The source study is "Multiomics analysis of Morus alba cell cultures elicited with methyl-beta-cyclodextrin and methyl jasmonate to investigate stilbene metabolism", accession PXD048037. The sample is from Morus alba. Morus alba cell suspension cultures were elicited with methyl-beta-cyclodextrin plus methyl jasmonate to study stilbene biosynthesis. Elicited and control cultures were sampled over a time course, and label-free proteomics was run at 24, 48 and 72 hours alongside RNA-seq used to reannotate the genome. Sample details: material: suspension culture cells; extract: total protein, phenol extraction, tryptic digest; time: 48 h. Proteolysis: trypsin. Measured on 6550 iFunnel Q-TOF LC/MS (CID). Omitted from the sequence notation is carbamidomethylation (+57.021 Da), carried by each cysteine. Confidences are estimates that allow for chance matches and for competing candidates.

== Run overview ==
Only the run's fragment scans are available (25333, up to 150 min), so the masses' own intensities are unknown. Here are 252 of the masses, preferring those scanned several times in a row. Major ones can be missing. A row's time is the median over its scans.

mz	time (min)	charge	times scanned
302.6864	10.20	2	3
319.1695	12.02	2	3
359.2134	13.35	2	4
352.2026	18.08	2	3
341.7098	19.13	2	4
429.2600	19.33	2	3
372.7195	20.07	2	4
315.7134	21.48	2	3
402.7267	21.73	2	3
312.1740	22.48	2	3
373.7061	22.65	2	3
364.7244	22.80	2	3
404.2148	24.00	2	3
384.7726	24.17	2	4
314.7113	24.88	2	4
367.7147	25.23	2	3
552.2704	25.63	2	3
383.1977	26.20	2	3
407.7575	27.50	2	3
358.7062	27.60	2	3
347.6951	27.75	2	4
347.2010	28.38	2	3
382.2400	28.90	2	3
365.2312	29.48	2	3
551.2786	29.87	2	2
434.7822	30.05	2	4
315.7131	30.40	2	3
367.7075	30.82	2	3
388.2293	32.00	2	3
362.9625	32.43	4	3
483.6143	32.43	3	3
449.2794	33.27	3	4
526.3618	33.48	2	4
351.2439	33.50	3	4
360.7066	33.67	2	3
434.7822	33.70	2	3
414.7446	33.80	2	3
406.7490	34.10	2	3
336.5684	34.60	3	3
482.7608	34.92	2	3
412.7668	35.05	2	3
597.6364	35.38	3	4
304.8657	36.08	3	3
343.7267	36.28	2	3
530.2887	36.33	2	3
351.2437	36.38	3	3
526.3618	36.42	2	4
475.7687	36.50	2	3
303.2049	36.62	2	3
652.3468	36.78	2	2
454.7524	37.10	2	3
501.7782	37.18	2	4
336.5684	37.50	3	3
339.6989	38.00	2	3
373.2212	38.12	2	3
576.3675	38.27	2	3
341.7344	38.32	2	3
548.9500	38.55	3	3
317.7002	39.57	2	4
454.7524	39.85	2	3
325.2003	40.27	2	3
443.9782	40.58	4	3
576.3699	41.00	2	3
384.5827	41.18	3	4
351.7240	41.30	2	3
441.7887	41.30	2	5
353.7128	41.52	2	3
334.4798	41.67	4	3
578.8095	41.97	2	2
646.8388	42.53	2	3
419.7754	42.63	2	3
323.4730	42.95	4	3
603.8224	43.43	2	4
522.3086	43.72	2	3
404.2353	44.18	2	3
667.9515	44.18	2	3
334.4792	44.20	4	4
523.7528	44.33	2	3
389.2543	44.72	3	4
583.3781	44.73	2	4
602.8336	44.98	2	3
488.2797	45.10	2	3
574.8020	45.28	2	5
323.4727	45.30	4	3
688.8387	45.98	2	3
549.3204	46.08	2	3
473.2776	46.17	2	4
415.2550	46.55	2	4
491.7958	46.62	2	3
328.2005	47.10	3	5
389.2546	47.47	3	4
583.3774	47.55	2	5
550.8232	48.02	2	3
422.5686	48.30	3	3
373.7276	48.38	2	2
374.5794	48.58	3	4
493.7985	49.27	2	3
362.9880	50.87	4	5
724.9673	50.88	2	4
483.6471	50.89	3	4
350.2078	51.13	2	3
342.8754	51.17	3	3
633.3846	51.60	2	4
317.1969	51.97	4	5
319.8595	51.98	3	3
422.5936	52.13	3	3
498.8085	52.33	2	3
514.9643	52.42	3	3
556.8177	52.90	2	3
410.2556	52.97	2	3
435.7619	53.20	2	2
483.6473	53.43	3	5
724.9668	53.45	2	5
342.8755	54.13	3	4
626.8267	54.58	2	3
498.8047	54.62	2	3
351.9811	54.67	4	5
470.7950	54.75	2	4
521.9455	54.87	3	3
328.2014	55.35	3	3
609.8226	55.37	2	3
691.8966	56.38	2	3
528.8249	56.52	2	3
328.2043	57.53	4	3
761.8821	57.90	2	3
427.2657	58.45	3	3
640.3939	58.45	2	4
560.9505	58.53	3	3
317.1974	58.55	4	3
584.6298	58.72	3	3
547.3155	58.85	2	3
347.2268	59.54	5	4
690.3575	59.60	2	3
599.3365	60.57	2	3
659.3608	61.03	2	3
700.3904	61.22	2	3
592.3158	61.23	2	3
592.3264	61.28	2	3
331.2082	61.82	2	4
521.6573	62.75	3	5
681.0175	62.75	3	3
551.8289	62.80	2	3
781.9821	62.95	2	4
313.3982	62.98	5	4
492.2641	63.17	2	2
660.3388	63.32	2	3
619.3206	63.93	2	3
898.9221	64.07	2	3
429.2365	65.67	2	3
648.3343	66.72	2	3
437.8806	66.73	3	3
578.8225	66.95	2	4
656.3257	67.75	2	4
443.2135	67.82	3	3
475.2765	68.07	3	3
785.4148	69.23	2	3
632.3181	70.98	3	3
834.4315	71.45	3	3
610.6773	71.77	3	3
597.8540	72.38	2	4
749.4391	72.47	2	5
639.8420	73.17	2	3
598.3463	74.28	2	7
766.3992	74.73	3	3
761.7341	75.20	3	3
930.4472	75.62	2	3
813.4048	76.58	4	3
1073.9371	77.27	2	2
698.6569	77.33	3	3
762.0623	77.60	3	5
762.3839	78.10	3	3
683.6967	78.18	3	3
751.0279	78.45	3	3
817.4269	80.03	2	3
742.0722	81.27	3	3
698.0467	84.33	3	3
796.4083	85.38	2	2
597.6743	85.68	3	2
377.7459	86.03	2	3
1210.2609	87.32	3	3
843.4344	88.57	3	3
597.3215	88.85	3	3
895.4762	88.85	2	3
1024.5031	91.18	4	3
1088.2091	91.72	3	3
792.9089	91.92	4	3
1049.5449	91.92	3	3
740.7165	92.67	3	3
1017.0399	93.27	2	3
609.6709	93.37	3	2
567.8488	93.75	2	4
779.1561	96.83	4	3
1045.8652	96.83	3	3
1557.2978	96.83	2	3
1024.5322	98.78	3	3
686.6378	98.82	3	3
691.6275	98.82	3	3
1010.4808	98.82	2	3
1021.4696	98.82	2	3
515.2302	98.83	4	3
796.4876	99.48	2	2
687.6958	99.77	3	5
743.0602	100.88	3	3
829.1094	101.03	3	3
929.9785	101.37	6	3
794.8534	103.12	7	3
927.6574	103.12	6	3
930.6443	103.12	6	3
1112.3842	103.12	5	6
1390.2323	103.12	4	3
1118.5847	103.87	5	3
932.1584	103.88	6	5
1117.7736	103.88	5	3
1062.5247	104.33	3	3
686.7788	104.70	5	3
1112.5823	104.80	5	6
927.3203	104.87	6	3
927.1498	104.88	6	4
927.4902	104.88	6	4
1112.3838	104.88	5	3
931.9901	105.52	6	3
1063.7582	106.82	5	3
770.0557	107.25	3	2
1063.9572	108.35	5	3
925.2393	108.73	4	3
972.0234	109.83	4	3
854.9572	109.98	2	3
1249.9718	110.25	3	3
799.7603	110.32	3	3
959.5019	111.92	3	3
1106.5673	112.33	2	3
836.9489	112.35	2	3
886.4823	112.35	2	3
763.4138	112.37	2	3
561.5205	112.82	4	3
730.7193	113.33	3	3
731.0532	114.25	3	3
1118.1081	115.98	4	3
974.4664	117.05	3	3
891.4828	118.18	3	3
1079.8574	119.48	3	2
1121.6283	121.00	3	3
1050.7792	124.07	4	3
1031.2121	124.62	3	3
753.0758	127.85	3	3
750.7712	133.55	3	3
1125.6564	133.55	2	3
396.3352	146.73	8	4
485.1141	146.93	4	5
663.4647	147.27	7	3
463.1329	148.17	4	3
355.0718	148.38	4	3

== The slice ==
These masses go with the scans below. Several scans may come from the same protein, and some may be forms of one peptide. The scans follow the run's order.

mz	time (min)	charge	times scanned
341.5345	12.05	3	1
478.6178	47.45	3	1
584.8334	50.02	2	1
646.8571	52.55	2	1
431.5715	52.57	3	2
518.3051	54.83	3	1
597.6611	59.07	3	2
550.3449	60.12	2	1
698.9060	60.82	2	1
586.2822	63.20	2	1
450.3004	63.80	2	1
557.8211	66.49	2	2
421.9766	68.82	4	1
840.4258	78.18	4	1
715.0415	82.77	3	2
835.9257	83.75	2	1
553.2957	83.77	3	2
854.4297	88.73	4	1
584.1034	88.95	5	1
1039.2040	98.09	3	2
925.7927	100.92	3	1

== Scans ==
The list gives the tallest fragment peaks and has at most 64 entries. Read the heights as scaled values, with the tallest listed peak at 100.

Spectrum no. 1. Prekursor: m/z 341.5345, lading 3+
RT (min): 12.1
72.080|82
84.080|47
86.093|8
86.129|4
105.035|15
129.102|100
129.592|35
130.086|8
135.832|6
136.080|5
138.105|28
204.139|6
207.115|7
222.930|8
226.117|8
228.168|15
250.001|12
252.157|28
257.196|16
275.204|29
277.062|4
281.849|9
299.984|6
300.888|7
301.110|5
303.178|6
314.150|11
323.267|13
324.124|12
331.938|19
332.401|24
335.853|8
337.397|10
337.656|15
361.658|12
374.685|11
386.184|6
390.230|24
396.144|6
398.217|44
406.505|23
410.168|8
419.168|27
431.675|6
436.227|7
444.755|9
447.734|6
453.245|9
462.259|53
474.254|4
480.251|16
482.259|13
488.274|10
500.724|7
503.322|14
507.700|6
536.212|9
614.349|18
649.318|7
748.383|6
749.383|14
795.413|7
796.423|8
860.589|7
Top candidate: VKYELDKK
Estimated confidence: confident, 99%
Source protein: inorganic diphosphatase (L484_008915, W9RSX5, Morus notabilis)
Fragment annotation:
72.080|82 "imm(V)"
84.080|47 "imm(K-NH3)"
86.093|8 "imm(L/I)"
86.129|4 "?"
105.035|15 "?"
129.102|100 "y1-H2O"
129.592|35 "y2-NH3++"
130.086|8 "y1-NH3"
135.832|6 "?"
136.080|5 "?"
138.105|28 "y2++"
204.139|6 "?"
207.115|7 "?"
222.930|8 "?"
226.117|8 "?"
228.168|15 "b2"
250.001|12 "?"
252.157|28 "y4++"
257.196|16 "y2-H2O"
275.204|29 "y2"
277.062|4 "?"
281.849|9 "?"
299.984|6 "?"
300.888|7 "?"
301.110|5 "?"
303.178|6 "?"
314.150|11 "?"
323.267|13 "?"
324.124|12 "?"
331.938|19 "?"
332.401|24 "?"
335.853|8 "prec-NH3+++"
337.397|10 "?"
337.656|15 "?"
361.658|12 "?"
374.685|11 "?"
386.184|6 "?"
390.230|24 "y3"
396.144|6 "?"
398.217|44 "y6++"
406.505|23 "?"
410.168|8 "?"
419.168|27 "?"
431.675|6 "?"
436.227|7 "?"
444.755|9 "?"
447.734|6 "?"
453.245|9 "y7-H2O++"
462.259|53 "y7++"
474.254|4 "?"
480.251|16 "?"
482.259|13 "?"
488.274|10 "?"
500.724|7 "?"
503.322|14 "y4"
507.700|6 "?"
536.212|9 "?"
614.349|18 "y5-H2O"
649.318|7 "?"
748.383|6 "b6"
749.383|14 "?"
795.413|7 "y6"
796.423|8 "?"
860.589|7 "?"

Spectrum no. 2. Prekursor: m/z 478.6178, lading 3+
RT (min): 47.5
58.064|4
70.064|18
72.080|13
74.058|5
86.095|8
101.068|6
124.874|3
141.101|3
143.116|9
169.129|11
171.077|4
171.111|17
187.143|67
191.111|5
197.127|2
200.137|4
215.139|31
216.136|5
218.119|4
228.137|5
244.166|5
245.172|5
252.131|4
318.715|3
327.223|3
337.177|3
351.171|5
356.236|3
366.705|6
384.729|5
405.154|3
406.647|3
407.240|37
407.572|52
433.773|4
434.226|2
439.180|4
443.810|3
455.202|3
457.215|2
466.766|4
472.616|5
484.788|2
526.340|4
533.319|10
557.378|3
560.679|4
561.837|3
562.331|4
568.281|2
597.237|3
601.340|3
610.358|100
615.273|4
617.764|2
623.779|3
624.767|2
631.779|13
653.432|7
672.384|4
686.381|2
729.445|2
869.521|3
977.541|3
Top candidate: TLPGPVTDPAKLPK
Estimated confidence: confident, 99%
Source protein: Glutamine synthetase (L484_001109, W9SNP7, Morus notabilis)
Fragment annotation:
58.064|4 "?"
70.064|18 "imm(P)"
72.080|13 "imm(V)"
74.058|5 "?"
86.095|8 "imm(L/I)"
101.068|6 "?"
124.874|3 "?"
141.101|3 "?"
143.116|9 "?"
169.129|11 "?"
171.077|4 "?"
171.111|17 "?"
187.143|67 "a2"
191.111|5 "?"
197.127|2 "b2-H2O"
200.137|4 "?"
215.139|31 "b2"
216.136|5 "?"
218.119|4 "?"
228.137|5 "?"
244.166|5 "y2"
245.172|5 "?"
252.131|4 "?"
318.715|3 "?"
327.223|3 "y6++"
337.177|3 "?"
351.171|5 "?"
356.236|3 "?"
366.705|6 "?"
384.729|5 "y7++"
405.154|3 "?"
406.647|3 "?"
407.240|37 "y12+++"
407.572|52 "y12+++ M+1"
433.773|4 "?"
434.226|2 "?"
439.180|4 "?"
443.810|3 "?"
455.202|3 "?"
457.215|2 "?"
466.766|4 "?"
472.616|5 "prec-H2O+++"
484.788|2 "y9++"
526.340|4 "?"
533.319|10 "y10++"
557.378|3 "?"
560.679|4 "?"
561.837|3 "y11++"
562.331|4 "?"
568.281|2 "?"
597.237|3 "?"
601.340|3 "y12-H2O++"
610.358|100 "y12++"
615.273|4 "?"
617.764|2 "?"
623.779|3 "?"
624.767|2 "?"
631.779|13 "?"
653.432|7 "y6"
672.384|4 "?"
686.381|2 "?"
729.445|2 "?"
869.521|3 "y8"
977.541|3 "?"

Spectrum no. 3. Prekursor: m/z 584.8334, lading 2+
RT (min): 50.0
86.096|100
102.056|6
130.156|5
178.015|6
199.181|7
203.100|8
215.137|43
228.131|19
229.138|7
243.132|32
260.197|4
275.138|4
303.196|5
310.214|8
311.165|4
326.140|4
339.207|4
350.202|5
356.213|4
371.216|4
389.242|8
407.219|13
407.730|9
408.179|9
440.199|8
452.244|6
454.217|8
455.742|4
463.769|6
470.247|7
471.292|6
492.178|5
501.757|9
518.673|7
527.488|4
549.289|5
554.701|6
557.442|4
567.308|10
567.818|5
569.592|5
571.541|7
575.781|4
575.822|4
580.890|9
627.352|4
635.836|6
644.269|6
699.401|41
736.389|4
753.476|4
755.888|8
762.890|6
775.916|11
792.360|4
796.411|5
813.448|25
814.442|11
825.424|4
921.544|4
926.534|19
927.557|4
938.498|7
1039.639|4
Top candidate: ELINPNVEIK
Estimated confidence: confident, 99%
Source protein: a variant or close relative of UDP-glucuronate decarboxylase (L484_026338, W9R8F1, Morus notabilis)
Fragment annotation:
86.096|100 "imm(L/I)"
102.056|6 "a1"
130.156|5 "?"
178.015|6 "?"
199.181|7 "?"
203.100|8 "?"
215.137|43 "a2"
228.131|19 "internal IN"
229.138|7 "?"
243.132|32 "b2"
260.197|4 "y2"
275.138|4 "?"
303.196|5 "?"
310.214|8 "?"
311.165|4 "?"
326.140|4 "?"
339.207|4 "?"
350.202|5 "y6++"
356.213|4 "b3"
371.216|4 "?"
389.242|8 "y3"
407.219|13 "y7++"
407.730|9 "?"
408.179|9 "?"
440.199|8 "?"
452.244|6 "b4-H2O"
454.217|8 "?"
455.742|4 "?"
463.769|6 "y8++"
470.247|7 "?"
471.292|6 "?"
492.178|5 "?"
501.757|9 "?"
518.673|7 "?"
527.488|4 "?"
549.289|5 "?"
554.701|6 "?"
557.442|4 "?"
567.308|10 "b5"
567.818|5 "?"
569.592|5 "?"
571.541|7 "?"
575.781|4 "?"
575.822|4 "prec-H2O++"
580.890|9 "?"
627.352|4 "?"
635.836|6 "?"
644.269|6 "?"
699.401|41 "y6"
736.389|4 "?"
753.476|4 "?"
755.888|8 "?"
762.890|6 "?"
775.916|11 "?"
792.360|4 "?"
796.411|5 "y7-NH3"
813.448|25 "y7"
814.442|11 "?"
825.424|4 "?"
921.544|4 "?"
926.534|19 "y8"
927.557|4 "?"
938.498|7 "?"
1039.639|4 "?"

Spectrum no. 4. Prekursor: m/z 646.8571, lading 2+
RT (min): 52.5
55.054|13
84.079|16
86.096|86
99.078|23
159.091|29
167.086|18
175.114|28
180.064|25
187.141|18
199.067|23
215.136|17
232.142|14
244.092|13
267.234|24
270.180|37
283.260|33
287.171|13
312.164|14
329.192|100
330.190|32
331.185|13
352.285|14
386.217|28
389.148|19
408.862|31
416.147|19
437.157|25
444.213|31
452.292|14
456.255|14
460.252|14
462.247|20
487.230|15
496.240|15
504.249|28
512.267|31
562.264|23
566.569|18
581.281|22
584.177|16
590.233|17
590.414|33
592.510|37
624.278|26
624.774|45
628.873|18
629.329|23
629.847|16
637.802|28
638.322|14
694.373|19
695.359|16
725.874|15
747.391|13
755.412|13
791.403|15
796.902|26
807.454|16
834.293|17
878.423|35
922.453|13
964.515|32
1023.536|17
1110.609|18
Top candidate: GVITDIIHDPGR
Estimated confidence: fairly confident, 90%
Source protein: 60S ribosomal protein L8 (L484_026700, W9T0U7, Morus notabilis)
Fragment annotation:
55.054|13 "?"
84.079|16 "?"
86.096|86 "imm(L/I)"
99.078|23 "?"
159.091|29 "?"
167.086|18 "?"
175.114|28 "?"
180.064|25 "?"
187.141|18 "?"
199.067|23 "?"
215.136|17 "?"
232.142|14 "y2"
244.092|13 "?"
267.234|24 "?"
270.180|37 "b3"
283.260|33 "?"
287.171|13 "?"
312.164|14 "y3-NH3"
329.192|100 "y3"
330.190|32 "?"
331.185|13 "?"
352.285|14 "?"
386.217|28 "?"
389.148|19 "?"
408.862|31 "?"
416.147|19 "?"
437.157|25 "?"
444.213|31 "y4"
452.292|14 "?"
456.255|14 "?"
460.252|14 "?"
462.247|20 "?"
487.230|15 "?"
496.240|15 "?"
504.249|28 "?"
512.267|31 "y9++"
562.264|23 "?"
566.569|18 "?"
581.281|22 "y5"
584.177|16 "?"
590.233|17 "?"
590.414|33 "?"
592.510|37 "?"
624.278|26 "?"
624.774|45 "?"
628.873|18 "?"
629.329|23 "?"
629.847|16 "?"
637.802|28 "?"
638.322|14 "?"
694.373|19 "y6"
695.359|16 "?"
725.874|15 "?"
747.391|13 "?"
755.412|13 "?"
791.403|15 "?"
796.902|26 "?"
807.454|16 "y7"
834.293|17 "?"
878.423|35 "?"
922.453|13 "?"
964.515|32 "b9"
1023.536|17 "y9"
1110.609|18 "?"

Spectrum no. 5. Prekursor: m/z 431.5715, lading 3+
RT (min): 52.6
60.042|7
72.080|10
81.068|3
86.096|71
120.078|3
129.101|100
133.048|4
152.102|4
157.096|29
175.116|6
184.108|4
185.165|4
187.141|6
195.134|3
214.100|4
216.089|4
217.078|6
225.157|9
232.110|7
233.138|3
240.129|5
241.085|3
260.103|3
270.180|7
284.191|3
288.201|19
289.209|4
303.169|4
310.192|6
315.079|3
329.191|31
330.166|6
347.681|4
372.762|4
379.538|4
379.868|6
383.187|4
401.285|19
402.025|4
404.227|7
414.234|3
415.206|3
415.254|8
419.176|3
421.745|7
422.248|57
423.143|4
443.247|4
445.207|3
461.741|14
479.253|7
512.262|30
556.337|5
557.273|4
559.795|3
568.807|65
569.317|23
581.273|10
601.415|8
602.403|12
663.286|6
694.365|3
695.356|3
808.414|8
The same neutral mass as scan 4, in a different charge state and at about the same time. Shared peaks include that scan's b3, y3, y5, y6 and y9++.
Top candidate: GVITDIIHDPGR
Estimated confidence: confident, 99%
Source protein: 60S ribosomal protein L8 (L484_026700, W9T0U7, Morus notabilis)
Fragment annotation:
60.042|7 "?"
72.080|10 "imm(V)"
81.068|3 "?"
86.096|71 "imm(L/I)"
120.078|3 "?"
129.101|100 "a2"
133.048|4 "?"
152.102|4 "?"
157.096|29 "b2"
175.116|6 "y1"
184.108|4 "?"
185.165|4 "?"
187.141|6 "?"
195.134|3 "?"
214.100|4 "y4-NH3++"
216.089|4 "?"
217.078|6 "?"
225.157|9 "?"
232.110|7 "?"
233.138|3 "?"
240.129|5 "?"
241.085|3 "?"
260.103|3 "?"
270.180|7 "b3"
284.191|3 "?"
288.201|19 "?"
289.209|4 "?"
303.169|4 "?"
310.192|6 "?"
315.079|3 "?"
329.191|31 "y3"
330.166|6 "internal ITD"
347.681|4 "y6++"
372.762|4 "?"
379.538|4 "y10+++"
379.868|6 "?"
383.187|4 "?"
401.285|19 "?"
402.025|4 "?"
404.227|7 "y7++"
414.234|3 "?"
415.206|3 "?"
415.254|8 "?"
419.176|3 "?"
421.745|7 "?"
422.248|57 "?"
423.143|4 "?"
443.247|4 "internal ITDI"
445.207|3 "?"
461.741|14 "y8++"
479.253|7 "?"
512.262|30 "y9++"
556.337|5 "?"
557.273|4 "?"
559.795|3 "b11++"
568.807|65 "y10++"
569.317|23 "?"
581.273|10 "y5"
601.415|8 "?"
602.403|12 "?"
663.286|6 "?"
694.365|3 "y6"
695.356|3 "?"
808.414|8 "?"

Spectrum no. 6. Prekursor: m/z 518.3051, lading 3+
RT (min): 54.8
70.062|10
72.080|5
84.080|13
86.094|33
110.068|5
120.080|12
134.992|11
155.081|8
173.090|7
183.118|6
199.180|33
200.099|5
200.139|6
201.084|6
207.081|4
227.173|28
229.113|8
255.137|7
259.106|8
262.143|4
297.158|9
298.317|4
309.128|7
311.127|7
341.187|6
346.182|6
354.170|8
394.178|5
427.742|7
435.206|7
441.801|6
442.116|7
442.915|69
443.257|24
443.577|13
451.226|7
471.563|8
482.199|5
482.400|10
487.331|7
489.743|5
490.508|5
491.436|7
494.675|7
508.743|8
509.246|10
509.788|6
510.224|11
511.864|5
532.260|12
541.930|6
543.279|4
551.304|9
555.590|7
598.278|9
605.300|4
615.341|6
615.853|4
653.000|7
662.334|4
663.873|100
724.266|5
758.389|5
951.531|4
Top candidate: ILPGAAATEIELAKR
Estimated confidence: tentative, 60%
Source protein: CCT-theta (L484_025149, W9RAQ1, Morus notabilis), if the peptide is right
Fragment annotation:
70.062|10 "imm(P)"
72.080|5 "?"
84.080|13 "imm(K-NH3)"
86.094|33 "imm(L/I)"
110.068|5 "?"
120.080|12 "?"
134.992|11 "?"
155.081|8 "?"
173.090|7 "?"
183.118|6 "?"
199.180|33 "a2"
200.099|5 "?"
200.139|6 "?"
201.084|6 "?"
207.081|4 "?"
227.173|28 "b2"
229.113|8 "?"
255.137|7 "?"
259.106|8 "?"
262.143|4 "?"
297.158|9 "internal PGAA"
298.317|4 "?"
309.128|7 "?"
311.127|7 "?"
341.187|6 "?"
346.182|6 "?"
354.170|8 "?"
394.178|5 "?"
427.742|7 "?"
435.206|7 "?"
441.801|6 "?"
442.116|7 "?"
442.915|69 "y13+++"
443.257|24 "?"
443.577|13 "?"
451.226|7 "?"
471.563|8 "?"
482.199|5 "?"
482.400|10 "?"
487.331|7 "y4"
489.743|5 "?"
490.508|5 "?"
491.436|7 "?"
494.675|7 "?"
508.743|8 "?"
509.246|10 "?"
509.788|6 "?"
510.224|11 "?"
511.864|5 "?"
532.260|12 "?"
541.930|6 "?"
543.279|4 "?"
551.304|9 "?"
555.590|7 "?"
598.278|9 "?"
605.300|4 "?"
615.341|6 "y12++"
615.853|4 "?"
653.000|7 "?"
662.334|4 "?"
663.873|100 "y13++"
724.266|5 "?"
758.389|5 "?"
951.531|4 "?"

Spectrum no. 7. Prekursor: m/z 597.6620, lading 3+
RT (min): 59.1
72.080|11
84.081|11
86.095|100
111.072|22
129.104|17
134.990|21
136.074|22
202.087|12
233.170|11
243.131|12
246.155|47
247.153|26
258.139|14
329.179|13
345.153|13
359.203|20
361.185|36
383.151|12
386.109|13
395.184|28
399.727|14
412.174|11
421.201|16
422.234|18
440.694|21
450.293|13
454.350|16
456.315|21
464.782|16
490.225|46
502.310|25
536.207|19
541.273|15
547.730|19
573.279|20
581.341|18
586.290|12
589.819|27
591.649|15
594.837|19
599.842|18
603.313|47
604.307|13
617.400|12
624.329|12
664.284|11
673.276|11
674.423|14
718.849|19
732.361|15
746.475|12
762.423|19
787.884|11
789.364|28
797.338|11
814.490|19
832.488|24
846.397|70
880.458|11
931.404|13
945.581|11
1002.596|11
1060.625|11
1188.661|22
Top candidate: KILVYGASLGGEIEDAR
Estimated confidence: confident, 99%
Source protein: Glutathione reductase (GR, A0A6G8IU05, Morus alba)
Fragment annotation:
72.080|11 "imm(V)"
84.081|11 "imm(K-NH3)"
86.095|100 "imm(L/I)"
111.072|22 "?"
129.104|17 "?"
134.990|21 "?"
136.074|22 "imm(Y)"
202.087|12 "?"
233.170|11 "?"
243.131|12 "internal EI"
246.155|47 "y2"
247.153|26 "?"
258.139|14 "?"
329.179|13 "internal GASL"
345.153|13 "?"
359.203|20 "?"
361.185|36 "y3"
383.151|12 "?"
386.109|13 "?"
395.184|28 "y7++"
399.727|14 "?"
412.174|11 "?"
421.201|16 "?"
422.234|18 "?"
440.694|21 "?"
450.293|13 "?"
454.350|16 "?"
456.315|21 "?"
464.782|16 "b9-NH3++"
490.225|46 "y4"
502.310|25 "?"
536.207|19 "?"
541.273|15 "?"
547.730|19 "?"
573.279|20 "?"
581.341|18 "?"
586.290|12 "y5-NH3"
589.819|27 "?"
591.649|15 "prec-H2O+++"
594.837|19 "b12++"
599.842|18 "?"
603.313|47 "y5"
604.307|13 "?"
617.400|12 "b5"
624.329|12 "?"
664.284|11 "?"
673.276|11 "?"
674.423|14 "b6"
718.849|19 "y14++"
732.361|15 "y6"
746.475|12 "?"
762.423|19 "?"
787.884|11 "?"
789.364|28 "y7"
797.338|11 "?"
814.490|19 "b8-H2O"
832.488|24 "b8"
846.397|70 "y8"
880.458|11 "?"
931.404|13 "?"
945.581|11 "b9"
1002.596|11 "b10"
1060.625|11 "?"
1188.661|22 "b12"

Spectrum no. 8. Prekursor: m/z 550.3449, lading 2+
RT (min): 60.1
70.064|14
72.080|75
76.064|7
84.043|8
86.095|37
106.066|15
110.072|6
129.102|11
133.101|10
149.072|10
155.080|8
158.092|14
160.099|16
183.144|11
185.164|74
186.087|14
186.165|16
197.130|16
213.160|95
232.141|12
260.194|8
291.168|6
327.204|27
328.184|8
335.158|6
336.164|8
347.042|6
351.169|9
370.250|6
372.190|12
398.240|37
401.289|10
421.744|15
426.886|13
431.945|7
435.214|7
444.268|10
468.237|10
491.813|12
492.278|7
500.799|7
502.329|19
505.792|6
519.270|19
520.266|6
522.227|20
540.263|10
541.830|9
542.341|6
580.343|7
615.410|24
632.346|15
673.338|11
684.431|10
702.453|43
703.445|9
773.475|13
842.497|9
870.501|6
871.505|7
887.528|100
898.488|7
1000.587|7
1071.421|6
Top candidate: VINASLTLIR
Estimated confidence: confident, 99%
Source protein: arginase (L484_025588, W9RJ66, Morus notabilis)
Fragment annotation:
70.064|14 "?"
72.080|75 "imm(V)"
76.064|7 "?"
84.043|8 "?"
86.095|37 "imm(L/I)"
106.066|15 "?"
110.072|6 "?"
129.102|11 "?"
133.101|10 "?"
149.072|10 "?"
155.080|8 "?"
158.092|14 "y1-NH3"
160.099|16 "?"
183.144|11 "?"
185.164|74 "a2"
186.087|14 "internal NA"
186.165|16 "?"
197.130|16 "?"
213.160|95 "b2"
232.141|12 "?"
260.194|8 "?"
291.168|6 "?"
327.204|27 "b3"
328.184|8 "?"
335.158|6 "?"
336.164|8 "?"
347.042|6 "?"
351.169|9 "?"
370.250|6 "?"
372.190|12 "?"
398.240|37 "b4"
401.289|10 "y3"
421.744|15 "?"
426.886|13 "?"
431.945|7 "?"
435.214|7 "?"
444.268|10 "y8++"
468.237|10 "b5-NH3"
491.813|12 "y9-H2O++"
492.278|7 "?"
500.799|7 "?"
502.329|19 "y4"
505.792|6 "?"
519.270|19 "?"
520.266|6 "?"
522.227|20 "?"
540.263|10 "?"
541.830|9 "prec-NH3++"
542.341|6 "?"
580.343|7 "b6-H2O"
615.410|24 "y5"
632.346|15 "?"
673.338|11 "?"
684.431|10 "y6-H2O"
702.453|43 "y6"
703.445|9 "?"
773.475|13 "y7"
842.497|9 "?"
870.501|6 "y8-NH3"
871.505|7 "y8-NH3 M+1"
887.528|100 "y8"
898.488|7 "?"
1000.587|7 "?"
1071.421|6 "?"

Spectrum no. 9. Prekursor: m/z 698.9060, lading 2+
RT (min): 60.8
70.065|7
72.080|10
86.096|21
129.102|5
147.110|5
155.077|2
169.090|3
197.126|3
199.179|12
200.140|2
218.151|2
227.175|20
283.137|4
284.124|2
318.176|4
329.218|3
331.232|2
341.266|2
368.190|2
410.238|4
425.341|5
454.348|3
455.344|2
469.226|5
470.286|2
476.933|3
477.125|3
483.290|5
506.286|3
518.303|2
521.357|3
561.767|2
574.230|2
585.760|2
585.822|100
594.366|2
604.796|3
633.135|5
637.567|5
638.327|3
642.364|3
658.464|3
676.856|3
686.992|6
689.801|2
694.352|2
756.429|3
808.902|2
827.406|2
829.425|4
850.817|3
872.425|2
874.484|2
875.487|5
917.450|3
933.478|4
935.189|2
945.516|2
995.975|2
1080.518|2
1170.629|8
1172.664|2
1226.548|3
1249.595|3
Top candidate: ILPGAAATEIELAK
Estimated confidence: confident, 99%
Source protein: CCT-theta (L484_025149, W9RAQ1, Morus notabilis)
Fragment annotation:
70.065|7 "imm(P)"
72.080|10 "?"
86.096|21 "imm(L/I)"
129.102|5 "y1-H2O"
147.110|5 "y1"
155.077|2 "?"
169.090|3 "?"
197.126|3 "?"
199.179|12 "a2"
200.140|2 "y2-H2O"
218.151|2 "y2"
227.175|20 "b2"
283.137|4 "?"
284.124|2 "?"
318.176|4 "?"
329.218|3 "?"
331.232|2 "y3"
341.266|2 "?"
368.190|2 "internal PGAAA"
410.238|4 "?"
425.341|5 "?"
454.348|3 "?"
455.344|2 "?"
469.226|5 "?"
470.286|2 "?"
476.933|3 "?"
477.125|3 "?"
483.290|5 "?"
506.286|3 "?"
518.303|2 "?"
521.357|3 "?"
561.767|2 "?"
574.230|2 "?"
585.760|2 "?"
585.822|100 "y12++"
594.366|2 "b7"
604.796|3 "?"
633.135|5 "?"
637.567|5 "?"
638.327|3 "?"
642.364|3 "y13++"
658.464|3 "?"
676.856|3 "?"
686.992|6 "?"
689.801|2 "?"
694.352|2 "?"
756.429|3 "?"
808.902|2 "?"
827.406|2 "?"
829.425|4 "?"
850.817|3 "?"
872.425|2 "?"
874.484|2 "y8"
875.487|5 "?"
917.450|3 "?"
933.478|4 "?"
935.189|2 "?"
945.516|2 "y9"
995.975|2 "?"
1080.518|2 "?"
1170.629|8 "y12"
1172.664|2 "?"
1226.548|3 "?"
1249.595|3 "?"

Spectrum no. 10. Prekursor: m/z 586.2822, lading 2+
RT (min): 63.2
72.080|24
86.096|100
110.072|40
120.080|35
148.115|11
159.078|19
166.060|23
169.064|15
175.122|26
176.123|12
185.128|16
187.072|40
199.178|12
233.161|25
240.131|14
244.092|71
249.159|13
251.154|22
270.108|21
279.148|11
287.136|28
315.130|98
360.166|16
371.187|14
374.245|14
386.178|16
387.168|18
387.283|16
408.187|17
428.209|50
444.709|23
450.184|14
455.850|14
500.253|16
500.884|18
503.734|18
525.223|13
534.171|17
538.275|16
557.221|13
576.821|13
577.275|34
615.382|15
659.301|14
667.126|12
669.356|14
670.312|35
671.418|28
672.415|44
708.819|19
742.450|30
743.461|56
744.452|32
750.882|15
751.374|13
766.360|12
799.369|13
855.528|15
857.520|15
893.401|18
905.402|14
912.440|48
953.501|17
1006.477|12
Top candidate: no reliable match

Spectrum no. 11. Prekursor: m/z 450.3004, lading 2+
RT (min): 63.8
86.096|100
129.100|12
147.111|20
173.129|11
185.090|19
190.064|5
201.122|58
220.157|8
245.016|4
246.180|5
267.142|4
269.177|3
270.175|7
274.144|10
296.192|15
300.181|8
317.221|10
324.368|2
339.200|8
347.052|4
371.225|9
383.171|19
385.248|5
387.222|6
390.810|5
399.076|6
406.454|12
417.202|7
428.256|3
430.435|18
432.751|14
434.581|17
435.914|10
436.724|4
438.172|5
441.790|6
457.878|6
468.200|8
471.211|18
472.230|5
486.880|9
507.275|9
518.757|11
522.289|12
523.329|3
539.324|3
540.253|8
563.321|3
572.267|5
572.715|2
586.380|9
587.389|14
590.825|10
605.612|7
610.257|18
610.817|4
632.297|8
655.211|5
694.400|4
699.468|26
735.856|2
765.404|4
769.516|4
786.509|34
Top candidate: ISLGVLAVK
Estimated confidence: confident, 99%
Source protein: Eukaryotic translation initiation factor 3 subunit E (L484_016559, W9R6I1, Morus notabilis)
Fragment annotation:
86.096|100 "imm(L/I)"
129.100|12 "y1-H2O"
147.111|20 "y1"
173.129|11 "a2"
185.090|19 "?"
190.064|5 "?"
201.122|58 "b2"
220.157|8 "?"
245.016|4 "?"
246.180|5 "y2"
267.142|4 "?"
269.177|3 "?"
270.175|7 "?"
274.144|10 "?"
296.192|15 "b3-H2O"
300.181|8 "?"
317.221|10 "y3"
324.368|2 "?"
339.200|8 "?"
347.052|4 "?"
371.225|9 "b4"
383.171|19 "?"
385.248|5 "y8-NH3++"
387.222|6 "?"
390.810|5 "?"
399.076|6 "?"
406.454|12 "?"
417.202|7 "?"
428.256|3 "?"
430.435|18 "?"
432.751|14 "?"
434.581|17 "?"
435.914|10 "?"
436.724|4 "?"
438.172|5 "?"
441.790|6 "prec-NH3++"
457.878|6 "?"
468.200|8 "?"
471.211|18 "?"
472.230|5 "?"
486.880|9 "?"
507.275|9 "?"
518.757|11 "?"
522.289|12 "?"
523.329|3 "?"
539.324|3 "?"
540.253|8 "?"
563.321|3 "?"
572.267|5 "?"
572.715|2 "?"
586.380|9 "y6"
587.389|14 "?"
590.825|10 "?"
605.612|7 "?"
610.257|18 "?"
610.817|4 "?"
632.297|8 "?"
655.211|5 "?"
694.400|4 "?"
699.468|26 "y7"
735.856|2 "?"
765.404|4 "?"
769.516|4 "?"
786.509|34 "y8"

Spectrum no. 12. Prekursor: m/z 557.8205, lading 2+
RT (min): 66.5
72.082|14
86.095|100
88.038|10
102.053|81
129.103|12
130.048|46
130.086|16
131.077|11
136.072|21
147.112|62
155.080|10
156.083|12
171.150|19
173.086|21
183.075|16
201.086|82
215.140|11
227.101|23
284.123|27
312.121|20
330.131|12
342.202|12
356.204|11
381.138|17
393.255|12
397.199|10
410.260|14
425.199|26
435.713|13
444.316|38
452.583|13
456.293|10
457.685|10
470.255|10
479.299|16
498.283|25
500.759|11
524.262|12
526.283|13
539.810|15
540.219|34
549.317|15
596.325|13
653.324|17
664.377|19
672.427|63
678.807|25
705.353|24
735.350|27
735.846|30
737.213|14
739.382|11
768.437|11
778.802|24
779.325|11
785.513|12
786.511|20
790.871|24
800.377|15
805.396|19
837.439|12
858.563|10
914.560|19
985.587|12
Top candidate: EAELDIALIK
Estimated confidence: confident, 99%
Source protein: fructokinase (L484_002798, W9SXQ4, Morus notabilis)
Fragment annotation:
72.082|14 "?"
86.095|100 "imm(L/I)"
88.038|10 "imm(D)"
102.053|81 "a1"
129.103|12 "y1-H2O"
130.048|46 "?"
130.086|16 "y1-NH3"
131.077|11 "?"
136.072|21 "?"
147.112|62 "y1"
155.080|10 "?"
156.083|12 "?"
171.150|19 "?"
173.086|21 "?"
183.075|16 "b2-H2O"
201.086|82 "b2"
215.140|11 "?"
227.101|23 "?"
284.123|27 "?"
312.121|20 "b3-H2O"
330.131|12 "b3"
342.202|12 "internal LDI"
356.204|11 "?"
381.138|17 "?"
393.255|12 "y7++"
397.199|10 "?"
410.260|14 "?"
425.199|26 "b4-H2O"
435.713|13 "?"
444.316|38 "y4"
452.583|13 "?"
456.293|10 "?"
457.685|10 "?"
470.255|10 "?"
479.299|16 "?"
498.283|25 "?"
500.759|11 "?"
524.262|12 "?"
526.283|13 "?"
539.810|15 "?"
540.219|34 "b5-H2O"
549.317|15 "?"
596.325|13 "?"
653.324|17 "?"
664.377|19 "?"
672.427|63 "y6"
678.807|25 "?"
705.353|24 "?"
735.350|27 "?"
735.846|30 "?"
737.213|14 "?"
739.382|11 "?"
768.437|11 "?"
778.802|24 "?"
779.325|11 "?"
785.513|12 "y7"
786.511|20 "?"
790.871|24 "?"
800.377|15 "?"
805.396|19 "?"
837.439|12 "b8-H2O"
858.563|10 "?"
914.560|19 "y8"
985.587|12 "y9"

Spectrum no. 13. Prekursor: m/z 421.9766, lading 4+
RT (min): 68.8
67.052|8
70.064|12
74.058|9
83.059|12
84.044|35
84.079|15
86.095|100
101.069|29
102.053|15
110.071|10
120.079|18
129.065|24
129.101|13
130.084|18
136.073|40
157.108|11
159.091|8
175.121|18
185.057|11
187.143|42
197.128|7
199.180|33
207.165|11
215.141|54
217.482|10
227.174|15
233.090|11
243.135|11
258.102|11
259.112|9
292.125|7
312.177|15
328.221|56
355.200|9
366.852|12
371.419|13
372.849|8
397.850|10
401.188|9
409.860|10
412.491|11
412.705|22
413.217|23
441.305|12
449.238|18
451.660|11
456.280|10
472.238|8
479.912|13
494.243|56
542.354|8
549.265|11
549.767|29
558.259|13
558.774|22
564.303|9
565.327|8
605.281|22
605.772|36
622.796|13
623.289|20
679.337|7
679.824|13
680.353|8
Top candidate: TLLLEQYDFLHHR
Estimated confidence: confident, 99%
Source protein: Putative sarcosine oxidase (L484_019852, W9S9T8, Morus notabilis)
Fragment annotation:
67.052|8 "?"
70.064|12 "?"
74.058|9 "?"
83.059|12 "?"
84.044|35 "imm(E-H2O)"
84.079|15 "?"
86.095|100 "imm(L/I)"
101.069|29 "?"
102.053|15 "?"
110.071|10 "imm(H)"
120.079|18 "imm(F)"
129.065|24 "?"
129.101|13 "?"
130.084|18 "?"
136.073|40 "imm(Y)"
157.108|11 "y1-H2O"
159.091|8 "?"
175.121|18 "y1"
185.057|11 "?"
187.143|42 "a2"
197.128|7 "b2-H2O"
199.180|33 "internal LL-CO"
207.165|11 "?"
215.141|54 "b2"
217.482|10 "?"
227.174|15 "internal LL"
233.090|11 "?"
243.135|11 "internal LE"
258.102|11 "?"
259.112|9 "?"
292.125|7 "?"
312.177|15 "y2"
328.221|56 "b3"
355.200|9 "y5++"
366.852|12 "?"
371.419|13 "?"
372.849|8 "?"
397.850|10 "?"
401.188|9 "?"
409.860|10 "?"
412.491|11 "?"
412.705|22 "y6++"
413.217|23 "?"
441.305|12 "b4"
449.238|18 "y3"
451.660|11 "?"
456.280|10 "?"
472.238|8 "?"
479.912|13 "?"
494.243|56 "y7++"
542.354|8 "?"
549.265|11 "y8-H2O++"
549.767|29 "y8-NH3++"
558.259|13 "?"
558.774|22 "?"
564.303|9 "?"
565.327|8 "?"
605.281|22 "?"
605.772|36 "?"
622.796|13 "y9++"
623.289|20 "?"
679.337|7 "y10++"
679.824|13 "?"
680.353|8 "?"

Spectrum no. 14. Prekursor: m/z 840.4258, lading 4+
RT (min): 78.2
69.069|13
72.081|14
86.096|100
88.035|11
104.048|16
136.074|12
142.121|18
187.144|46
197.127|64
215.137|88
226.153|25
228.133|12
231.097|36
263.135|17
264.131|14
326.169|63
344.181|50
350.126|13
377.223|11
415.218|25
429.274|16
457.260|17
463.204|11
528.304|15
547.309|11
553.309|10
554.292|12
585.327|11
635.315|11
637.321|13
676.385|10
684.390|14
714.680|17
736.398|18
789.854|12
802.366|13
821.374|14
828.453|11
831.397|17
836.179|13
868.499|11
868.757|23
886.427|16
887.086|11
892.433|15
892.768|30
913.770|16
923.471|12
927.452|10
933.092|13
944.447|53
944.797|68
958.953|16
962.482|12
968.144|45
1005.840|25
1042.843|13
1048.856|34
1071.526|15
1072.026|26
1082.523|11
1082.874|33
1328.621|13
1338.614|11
Top candidate: ITEIAGVALSFDPKPIQGDWNGAGAHTNYSTK
Estimated confidence: fairly confident, 90%
Source protein: Glutamine synthetase (L484_001109, W9SNP7, Morus notabilis)
Fragment annotation:
69.069|13 "?"
72.081|14 "imm(V)"
86.096|100 "imm(L/I)"
88.035|11 "?"
104.048|16 "?"
136.074|12 "imm(Y)"
142.121|18 "?"
187.144|46 "a2"
197.127|64 "b2-H2O"
215.137|88 "b2"
226.153|25 "internal PK"
228.133|12 "internal AGV"
231.097|36 "internal TE"
263.135|17 "?"
264.131|14 "?"
326.169|63 "b3-H2O"
344.181|50 "b3"
350.126|13 "?"
377.223|11 "?"
415.218|25 "internal TEIA"
429.274|16 "a4"
457.260|17 "b4"
463.204|11 "?"
528.304|15 "b5"
547.309|11 "?"
553.309|10 "?"
554.292|12 "?"
585.327|11 "b6"
635.315|11 "?"
637.321|13 "?"
676.385|10 "?"
684.390|14 "b7"
714.680|17 "y20+++"
736.398|18 "?"
789.854|12 "y15++"
802.366|13 "?"
821.374|14 "?"
828.453|11 "?"
831.397|17 "?"
836.179|13 "prec-NH3++++"
868.499|11 "b9"
868.757|23 "y24+++"
886.427|16 "?"
887.086|11 "?"
892.433|15 "y25+++"
892.768|30 "y25+++ M+1"
913.770|16 "?"
923.471|12 "?"
927.452|10 "?"
933.092|13 "?"
944.447|53 "y27+++"
944.797|68 "?"
958.953|16 "y18++"
962.482|12 "?"
968.144|45 "y28+++"
1005.840|25 "y29+++"
1042.843|13 "?"
1048.856|34 "y30+++"
1071.526|15 "y20++"
1072.026|26 "y20++ M+1"
1082.523|11 "y31+++"
1082.874|33 "?"
1328.621|13 "?"
1338.614|11 "?"

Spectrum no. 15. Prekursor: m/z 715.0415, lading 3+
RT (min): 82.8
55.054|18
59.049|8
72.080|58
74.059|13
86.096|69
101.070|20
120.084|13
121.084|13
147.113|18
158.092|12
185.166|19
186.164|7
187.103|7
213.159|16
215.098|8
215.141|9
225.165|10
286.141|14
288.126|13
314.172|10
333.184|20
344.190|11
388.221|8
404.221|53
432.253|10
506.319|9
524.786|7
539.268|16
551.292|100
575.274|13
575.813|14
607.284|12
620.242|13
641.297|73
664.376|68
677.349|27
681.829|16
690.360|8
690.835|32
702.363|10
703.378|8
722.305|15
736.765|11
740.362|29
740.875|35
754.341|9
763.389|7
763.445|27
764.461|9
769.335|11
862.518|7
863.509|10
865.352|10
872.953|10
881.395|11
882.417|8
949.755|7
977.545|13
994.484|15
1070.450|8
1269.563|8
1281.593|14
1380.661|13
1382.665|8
Top candidate: VITDHGEEITADVVLFATGR
Estimated confidence: confident, 99%
Source protein: Glutathione reductase (GR, A0A6G8IU05, Morus alba)
Fragment annotation:
55.054|18 "?"
59.049|8 "?"
72.080|58 "imm(V)"
74.059|13 "imm(T)"
86.096|69 "imm(L/I)"
101.070|20 "?"
120.084|13 "?"
121.084|13 "?"
147.113|18 "?"
158.092|12 "y1-NH3"
185.166|19 "a2"
186.164|7 "?"
187.103|7 "?"
213.159|16 "b2"
215.098|8 "?"
215.141|9 "internal IT"
225.165|10 "?"
286.141|14 "internal ADV"
288.126|13 "?"
314.172|10 "internal DVV"
333.184|20 "y3"
344.190|11 "?"
388.221|8 "?"
404.221|53 "y4"
432.253|10 "?"
506.319|9 "?"
524.786|7 "y10++"
539.268|16 "b10-H2O++"
551.292|100 "y5"
575.274|13 "?"
575.813|14 "?"
607.284|12 "?"
620.242|13 "?"
641.297|73 "b12++"
664.376|68 "y6"
677.349|27 "?"
681.829|16 "b13-H2O++"
690.360|8 "?"
690.835|32 "b13++"
702.363|10 "?"
703.378|8 "?"
722.305|15 "?"
736.765|11 "?"
740.362|29 "b14++"
740.875|35 "?"
754.341|9 "?"
763.389|7 "?"
763.445|27 "y7"
764.461|9 "?"
769.335|11 "?"
862.518|7 "y8"
863.509|10 "?"
865.352|10 "?"
872.953|10 "?"
881.395|11 "b8"
882.417|8 "?"
949.755|7 "?"
977.545|13 "y9"
994.484|15 "b9"
1070.450|8 "?"
1269.563|8 "?"
1281.593|14 "b12"
1380.661|13 "b13"
1382.665|8 "?"

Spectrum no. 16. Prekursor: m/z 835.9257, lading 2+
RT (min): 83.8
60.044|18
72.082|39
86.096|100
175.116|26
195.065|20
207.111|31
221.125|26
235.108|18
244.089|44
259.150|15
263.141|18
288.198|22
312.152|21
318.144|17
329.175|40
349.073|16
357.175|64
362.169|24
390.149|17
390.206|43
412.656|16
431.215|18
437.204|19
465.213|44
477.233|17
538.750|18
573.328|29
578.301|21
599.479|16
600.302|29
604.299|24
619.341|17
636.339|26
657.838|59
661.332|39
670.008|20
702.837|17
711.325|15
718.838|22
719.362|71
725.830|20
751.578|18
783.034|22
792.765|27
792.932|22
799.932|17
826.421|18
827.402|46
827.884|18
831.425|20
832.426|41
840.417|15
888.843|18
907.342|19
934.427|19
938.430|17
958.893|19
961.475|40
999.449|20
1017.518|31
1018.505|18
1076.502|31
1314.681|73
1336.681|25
Top candidate: (+27.99)-TNIPSIWAVGDVTNR
Estimated confidence: leaning, 75%
Close rivals: T(+27.99)NIPSIWAVGDVTNR (doubtful, 10%)
Source protein: Glutathione reductase (GR, A0A6G8IU05, Morus alba)
Fragment annotation (top candidate):
60.044|18 "imm(S)"
72.082|39 "imm(V)"
86.096|100 "imm(L/I)"
175.116|26 "y1"
195.065|20 "?"
207.111|31 "?"
221.125|26 "?"
235.108|18 "?"
244.089|44 "b2"
259.150|15 "?"
263.141|18 "?"
288.198|22 "?"
312.152|21 "?"
318.144|17 "?"
329.175|40 "a3"
349.073|16 "?"
357.175|64 "b3"
362.169|24 "?"
390.149|17 "?"
390.206|43 "y3"
412.656|16 "?"
431.215|18 "?"
437.204|19 "b4-NH3"
465.213|44 "?"
477.233|17 "?"
538.750|18 "?"
573.328|29 "?"
578.301|21 "?"
599.479|16 "?"
600.302|29 "y11-H2O++"
604.299|24 "y5"
619.341|17 "?"
636.339|26 "b6-H2O"
657.838|59 "y12++"
661.332|39 "y6"
670.008|20 "?"
702.837|17 "?"
711.325|15 "?"
718.838|22 "?"
719.362|71 "?"
725.830|20 "?"
751.578|18 "?"
783.034|22 "?"
792.765|27 "?"
792.932|22 "?"
799.932|17 "?"
826.421|18 "?"
827.402|46 "prec-NH3++"
827.884|18 "?"
831.425|20 "y8"
832.426|41 "?"
840.417|15 "b7"
888.843|18 "?"
907.342|19 "?"
934.427|19 "?"
938.430|17 "?"
958.893|19 "?"
961.475|40 "?"
999.449|20 "?"
1017.518|31 "y9"
1018.505|18 "?"
1076.502|31 "?"
1314.681|73 "y12"
1336.681|25 "?"

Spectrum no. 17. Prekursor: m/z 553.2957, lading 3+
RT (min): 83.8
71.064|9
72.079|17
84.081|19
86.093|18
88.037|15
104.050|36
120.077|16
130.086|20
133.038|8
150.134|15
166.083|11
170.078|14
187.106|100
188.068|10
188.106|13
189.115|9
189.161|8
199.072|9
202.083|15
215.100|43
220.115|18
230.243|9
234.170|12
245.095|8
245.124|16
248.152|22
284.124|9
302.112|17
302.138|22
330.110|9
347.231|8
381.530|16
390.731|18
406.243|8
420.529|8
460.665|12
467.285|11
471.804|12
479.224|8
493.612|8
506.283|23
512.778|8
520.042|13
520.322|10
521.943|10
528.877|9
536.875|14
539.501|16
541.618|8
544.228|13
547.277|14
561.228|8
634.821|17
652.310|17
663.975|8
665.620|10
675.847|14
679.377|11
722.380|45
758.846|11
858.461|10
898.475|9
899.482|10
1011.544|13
Top candidate: DVSTMIIWDLHVTK
Estimated confidence: fairly confident, 90%
Source protein: CCT-theta (L484_025149, W9RAQ1, Morus notabilis)
Fragment annotation:
71.064|9 "?"
72.079|17 "imm(V)"
84.081|19 "imm(K-NH3)"
86.093|18 "?"
88.037|15 "?"
104.050|36 "imm(M)"
120.077|16 "?"
130.086|20 "y1-NH3"
133.038|8 "?"
150.134|15 "?"
166.083|11 "?"
170.078|14 "?"
187.106|100 "a2"
188.068|10 "?"
188.106|13 "?"
189.115|9 "?"
189.161|8 "?"
199.072|9 "?"
202.083|15 "?"
215.100|43 "b2"
220.115|18 "?"
230.243|9 "?"
234.170|12 "?"
245.095|8 "?"
245.124|16 "?"
248.152|22 "?"
284.124|9 "b3-H2O"
302.112|17 "?"
302.138|22 "b3"
330.110|9 "?"
347.231|8 "y3"
381.530|16 "?"
390.731|18 "?"
406.243|8 "?"
420.529|8 "?"
460.665|12 "?"
467.285|11 "?"
471.804|12 "?"
479.224|8 "?"
493.612|8 "?"
506.283|23 "y8++"
512.778|8 "?"
520.042|13 "?"
520.322|10 "?"
521.943|10 "?"
528.877|9 "?"
536.875|14 "?"
539.501|16 "?"
541.618|8 "?"
544.228|13 "?"
547.277|14 "?"
561.228|8 "?"
634.821|17 "?"
652.310|17 "?"
663.975|8 "?"
665.620|10 "?"
675.847|14 "?"
679.377|11 "?"
722.380|45 "y12++"
758.846|11 "?"
858.461|10 "?"
898.475|9 "y7"
899.482|10 "y7 M+1"
1011.544|13 "y8"

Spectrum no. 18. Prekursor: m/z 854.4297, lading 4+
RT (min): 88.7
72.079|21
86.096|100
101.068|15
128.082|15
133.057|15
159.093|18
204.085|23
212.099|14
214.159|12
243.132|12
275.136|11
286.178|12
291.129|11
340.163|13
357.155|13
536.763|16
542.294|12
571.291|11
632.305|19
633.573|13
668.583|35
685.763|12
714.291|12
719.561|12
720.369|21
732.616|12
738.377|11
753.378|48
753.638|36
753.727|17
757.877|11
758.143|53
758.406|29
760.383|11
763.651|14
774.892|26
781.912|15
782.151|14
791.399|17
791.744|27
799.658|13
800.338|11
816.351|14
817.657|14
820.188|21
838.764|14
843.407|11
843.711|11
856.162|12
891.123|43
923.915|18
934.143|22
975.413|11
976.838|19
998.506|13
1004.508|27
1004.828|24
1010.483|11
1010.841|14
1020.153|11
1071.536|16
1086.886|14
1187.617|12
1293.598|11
Top candidate: no peptide assigned

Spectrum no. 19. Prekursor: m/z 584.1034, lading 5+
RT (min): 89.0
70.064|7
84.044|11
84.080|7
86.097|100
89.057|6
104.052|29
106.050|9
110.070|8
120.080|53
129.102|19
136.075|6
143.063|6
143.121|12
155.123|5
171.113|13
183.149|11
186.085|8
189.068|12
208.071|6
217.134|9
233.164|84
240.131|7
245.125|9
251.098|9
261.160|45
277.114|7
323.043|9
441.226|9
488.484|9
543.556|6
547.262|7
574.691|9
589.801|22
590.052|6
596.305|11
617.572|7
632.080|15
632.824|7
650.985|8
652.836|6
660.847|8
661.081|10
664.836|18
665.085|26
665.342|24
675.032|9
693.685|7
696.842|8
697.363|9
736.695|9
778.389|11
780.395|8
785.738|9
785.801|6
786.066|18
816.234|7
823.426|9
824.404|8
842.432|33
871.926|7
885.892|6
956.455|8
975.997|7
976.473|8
Top candidate: FIMGLFEKPLADYSLVHELGSQEHR
Estimated confidence: fairly confident, 90%
Source protein: Lysosomal beta glucosidase (L484_014730, W9QEK7, Morus notabilis)
Fragment annotation:
70.064|7 "imm(P)"
84.044|11 "imm(E-H2O)"
84.080|7 "imm(K-NH3)"
86.097|100 "imm(L/I)"
89.057|6 "?"
104.052|29 "imm(M)"
106.050|9 "?"
110.070|8 "imm(H)"
120.080|53 "imm(F)"
129.102|19 "?"
136.075|6 "imm(Y)"
143.063|6 "?"
143.121|12 "?"
155.123|5 "?"
171.113|13 "internal GL"
183.149|11 "?"
186.085|8 "?"
189.068|12 "internal MG"
208.071|6 "?"
217.134|9 "?"
233.164|84 "a2"
240.131|7 "?"
245.125|9 "?"
251.098|9 "?"
261.160|45 "b2"
277.114|7 "?"
323.043|9 "?"
441.226|9 "y3"
488.484|9 "?"
543.556|6 "?"
547.262|7 "?"
574.691|9 "?"
589.801|22 "?"
590.052|6 "?"
596.305|11 "y10++"
617.572|7 "?"
632.080|15 "?"
632.824|7 "?"
650.985|8 "y17+++"
652.836|6 "y11++"
660.847|8 "?"
661.081|10 "?"
664.836|18 "?"
665.085|26 "?"
665.342|24 "?"
675.032|9 "?"
693.685|7 "y18+++"
696.842|8 "?"
697.363|9 "?"
736.695|9 "y19+++"
778.389|11 "?"
780.395|8 "?"
785.738|9 "y20+++"
785.801|6 "?"
786.066|18 "y20+++ M+1"
816.234|7 "?"
823.426|9 "y21+++"
824.404|8 "?"
842.432|33 "y22+++"
871.926|7 "?"
885.892|6 "?"
956.455|8 "?"
975.997|7 "y17++"
976.473|8 "?"

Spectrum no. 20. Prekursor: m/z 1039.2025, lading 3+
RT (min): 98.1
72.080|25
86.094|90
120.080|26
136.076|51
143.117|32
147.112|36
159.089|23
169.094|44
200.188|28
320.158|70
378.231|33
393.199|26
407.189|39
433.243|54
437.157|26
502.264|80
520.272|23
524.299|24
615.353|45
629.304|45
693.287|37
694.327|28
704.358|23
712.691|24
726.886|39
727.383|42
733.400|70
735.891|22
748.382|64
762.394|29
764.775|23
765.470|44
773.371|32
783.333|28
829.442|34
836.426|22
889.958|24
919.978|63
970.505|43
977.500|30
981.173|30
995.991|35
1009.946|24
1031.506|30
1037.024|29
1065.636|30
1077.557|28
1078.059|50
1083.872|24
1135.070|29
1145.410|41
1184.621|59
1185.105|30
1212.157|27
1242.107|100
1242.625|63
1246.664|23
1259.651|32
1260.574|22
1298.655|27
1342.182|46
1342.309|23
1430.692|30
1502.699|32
Top candidate: GVYISIDVDSLDPAFAPGVSHIEPGGLSFR
Estimated confidence: fairly confident, 90%
Source protein: arginase (L484_025588, W9RJ66, Morus notabilis)
Fragment annotation:
72.080|25 "imm(V)"
86.094|90 "imm(L/I)"
120.080|26 "imm(F)"
136.076|51 "imm(Y)"
143.117|32 "?"
147.112|36 "?"
159.089|23 "?"
169.094|44 "?"
200.188|28 "?"
320.158|70 "b3"
378.231|33 "?"
393.199|26 "?"
407.189|39 "?"
433.243|54 "b4"
437.157|26 "?"
502.264|80 "b5-H2O"
520.272|23 "b5"
524.299|24 "?"
615.353|45 "b6-H2O"
629.304|45 "?"
693.287|37 "?"
694.327|28 "?"
704.358|23 "?"
712.691|24 "?"
726.886|39 "y14++"
727.383|42 "y14++ M+1"
733.400|70 "y7"
735.891|22 "?"
748.382|64 "b7"
762.394|29 "y15++"
764.775|23 "?"
765.470|44 "?"
773.371|32 "?"
783.333|28 "?"
829.442|34 "b8-H2O"
836.426|22 "?"
889.958|24 "?"
919.978|63 "y18++"
970.505|43 "?"
977.500|30 "y19++"
981.173|30 "?"
995.991|35 "?"
1009.946|24 "?"
1031.506|30 "b10-H2O"
1037.024|29 "?"
1065.636|30 "?"
1077.557|28 "y21++"
1078.059|50 "y21++ M+1"
1083.872|24 "?"
1135.070|29 "y22++"
1145.410|41 "?"
1184.621|59 "y23++"
1185.105|30 "?"
1212.157|27 "?"
1242.107|100 "y24++"
1242.625|63 "?"
1246.664|23 "?"
1259.651|32 "?"
1260.574|22 "?"
1298.655|27 "y25++"
1342.182|46 "y26++"
1342.309|23 "?"
1430.692|30 "?"
1502.699|32 "?"

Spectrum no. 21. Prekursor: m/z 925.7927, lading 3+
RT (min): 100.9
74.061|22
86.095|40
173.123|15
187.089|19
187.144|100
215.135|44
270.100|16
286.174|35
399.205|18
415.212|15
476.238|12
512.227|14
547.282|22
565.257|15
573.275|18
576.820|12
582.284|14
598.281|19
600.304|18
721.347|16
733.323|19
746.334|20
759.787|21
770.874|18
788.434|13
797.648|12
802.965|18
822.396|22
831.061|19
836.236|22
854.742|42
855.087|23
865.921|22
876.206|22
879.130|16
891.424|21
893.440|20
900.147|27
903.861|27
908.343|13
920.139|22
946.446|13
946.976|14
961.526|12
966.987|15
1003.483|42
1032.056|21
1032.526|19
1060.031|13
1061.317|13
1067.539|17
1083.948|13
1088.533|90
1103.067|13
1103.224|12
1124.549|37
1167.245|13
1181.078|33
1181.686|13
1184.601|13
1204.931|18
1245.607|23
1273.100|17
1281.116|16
Top candidate: TLAENAGLNAMEIISSLYAEHASGNAK
Estimated confidence: fairly confident, 90%
Source protein: CCT-theta (L484_025149, W9RAQ1, Morus notabilis)
Fragment annotation:
74.061|22 "y1++"
86.095|40 "imm(L/I)"
173.123|15 "?"
187.089|19 "?"
187.144|100 "a2"
215.135|44 "b2"
270.100|16 "?"
286.174|35 "b3"
399.205|18 "?"
415.212|15 "b4"
476.238|12 "y5"
512.227|14 "b5-NH3"
547.282|22 "y6"
565.257|15 "?"
573.275|18 "?"
576.820|12 "?"
582.284|14 "b6-H2O"
598.281|19 "?"
600.304|18 "b6"
721.347|16 "?"
733.323|19 "?"
746.334|20 "?"
759.787|21 "?"
770.874|18 "?"
788.434|13 "?"
797.648|12 "?"
802.965|18 "?"
822.396|22 "?"
831.061|19 "?"
836.236|22 "?"
854.742|42 "?"
855.087|23 "?"
865.921|22 "?"
876.206|22 "?"
879.130|16 "?"
891.424|21 "?"
893.440|20 "?"
900.147|27 "?"
903.861|27 "?"
908.343|13 "?"
920.139|22 "?"
946.446|13 "y18++"
946.976|14 "?"
961.526|12 "?"
966.987|15 "?"
1003.483|42 "y19++"
1032.056|21 "?"
1032.526|19 "?"
1060.031|13 "y20++"
1061.317|13 "?"
1067.539|17 "?"
1083.948|13 "?"
1088.533|90 "y21++"
1103.067|13 "?"
1103.224|12 "?"
1124.549|37 "?"
1167.245|13 "?"
1181.078|33 "y23++"
1181.686|13 "?"
1184.601|13 "?"
1204.931|18 "?"
1245.607|23 "y24++"
1273.100|17 "?"
1281.116|16 "y25++"

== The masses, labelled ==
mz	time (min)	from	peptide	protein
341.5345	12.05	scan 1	VKYELDKK	inorganic diphosphatase (W9RSX5)
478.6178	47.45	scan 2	TLPGPVTDPAKLPK	Glutamine synthetase (W9SNP7)
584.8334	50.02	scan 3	ELINPNVEIK	a variant or close relative of UDP-glucuronate decarboxylase (W9R8F1)
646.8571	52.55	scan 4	GVITDIIHDPGR	60S ribosomal protein L8 (W9T0U7)
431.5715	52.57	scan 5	GVITDIIHDPGR	60S ribosomal protein L8 (W9T0U7)
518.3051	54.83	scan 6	ILPGAAATEIELAKR (uncertain)	CCT-theta (W9RAQ1), if the peptide is right
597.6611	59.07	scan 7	KILVYGASLGGEIEDAR	Glutathione reductase (A0A6G8IU05)
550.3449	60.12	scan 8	VINASLTLIR	arginase (W9RJ66)
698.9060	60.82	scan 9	ILPGAAATEIELAK	CCT-theta (W9RAQ1)
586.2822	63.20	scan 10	not assigned	-
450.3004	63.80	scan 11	ISLGVLAVK	Eukaryotic translation initiation factor 3 subunit E (W9R6I1)
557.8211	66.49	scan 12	EAELDIALIK	fructokinase (W9SXQ4)
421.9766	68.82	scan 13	TLLLEQYDFLHHR	Putative sarcosine oxidase (W9S9T8)
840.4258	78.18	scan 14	ITEIAGVALSFDPKPIQGDWNGAGAHTNYSTK	Glutamine synthetase (W9SNP7)
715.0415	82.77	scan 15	VITDHGEEITADVVLFATGR	Glutathione reductase (A0A6G8IU05)
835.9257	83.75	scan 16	(+27.99)-TNIPSIWAVGDVTNR (site uncertain)	Glutathione reductase (A0A6G8IU05)
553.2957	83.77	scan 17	DVSTMIIWDLHVTK	CCT-theta (W9RAQ1)
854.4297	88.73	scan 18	not assigned	-
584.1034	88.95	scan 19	FIMGLFEKPLADYSLVHELGSQEHR	Lysosomal beta glucosidase (W9QEK7)
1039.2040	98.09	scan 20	GVYISIDVDSLDPAFAPGVSHIEPGGLSFR	arginase (W9RJ66)
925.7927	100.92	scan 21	TLAENAGLNAMEIISSLYAEHASGNAK	CCT-theta (W9RAQ1)

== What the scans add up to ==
- Scans 2 and 14: 2 peptides of Glutamine synthetase (L484_001109, W9SNP7, Morus notabilis). These scans cover residues 39-52 and 224-255 of its 327 residues.
- Scans 7, 15 and 16: 3 peptides of Glutathione reductase (GR, A0A6G8IU05, Morus alba). These scans cover residues 79-95, 276-295 and 325-339 of its 496 residues.
- Scans 8 and 20: 2 peptides of arginase (L484_025588, W9RJ66, Morus notabilis). These scans cover residues 34-43 and 262-291 of its 340 residues.
- Scans 9, 17 and 21: 3 peptides of CCT-theta (L484_025149, W9RAQ1, Morus notabilis). These scans cover residues 406-419, 449-475 and 487-500 of its 540 residues. Scan 6 may belong here too.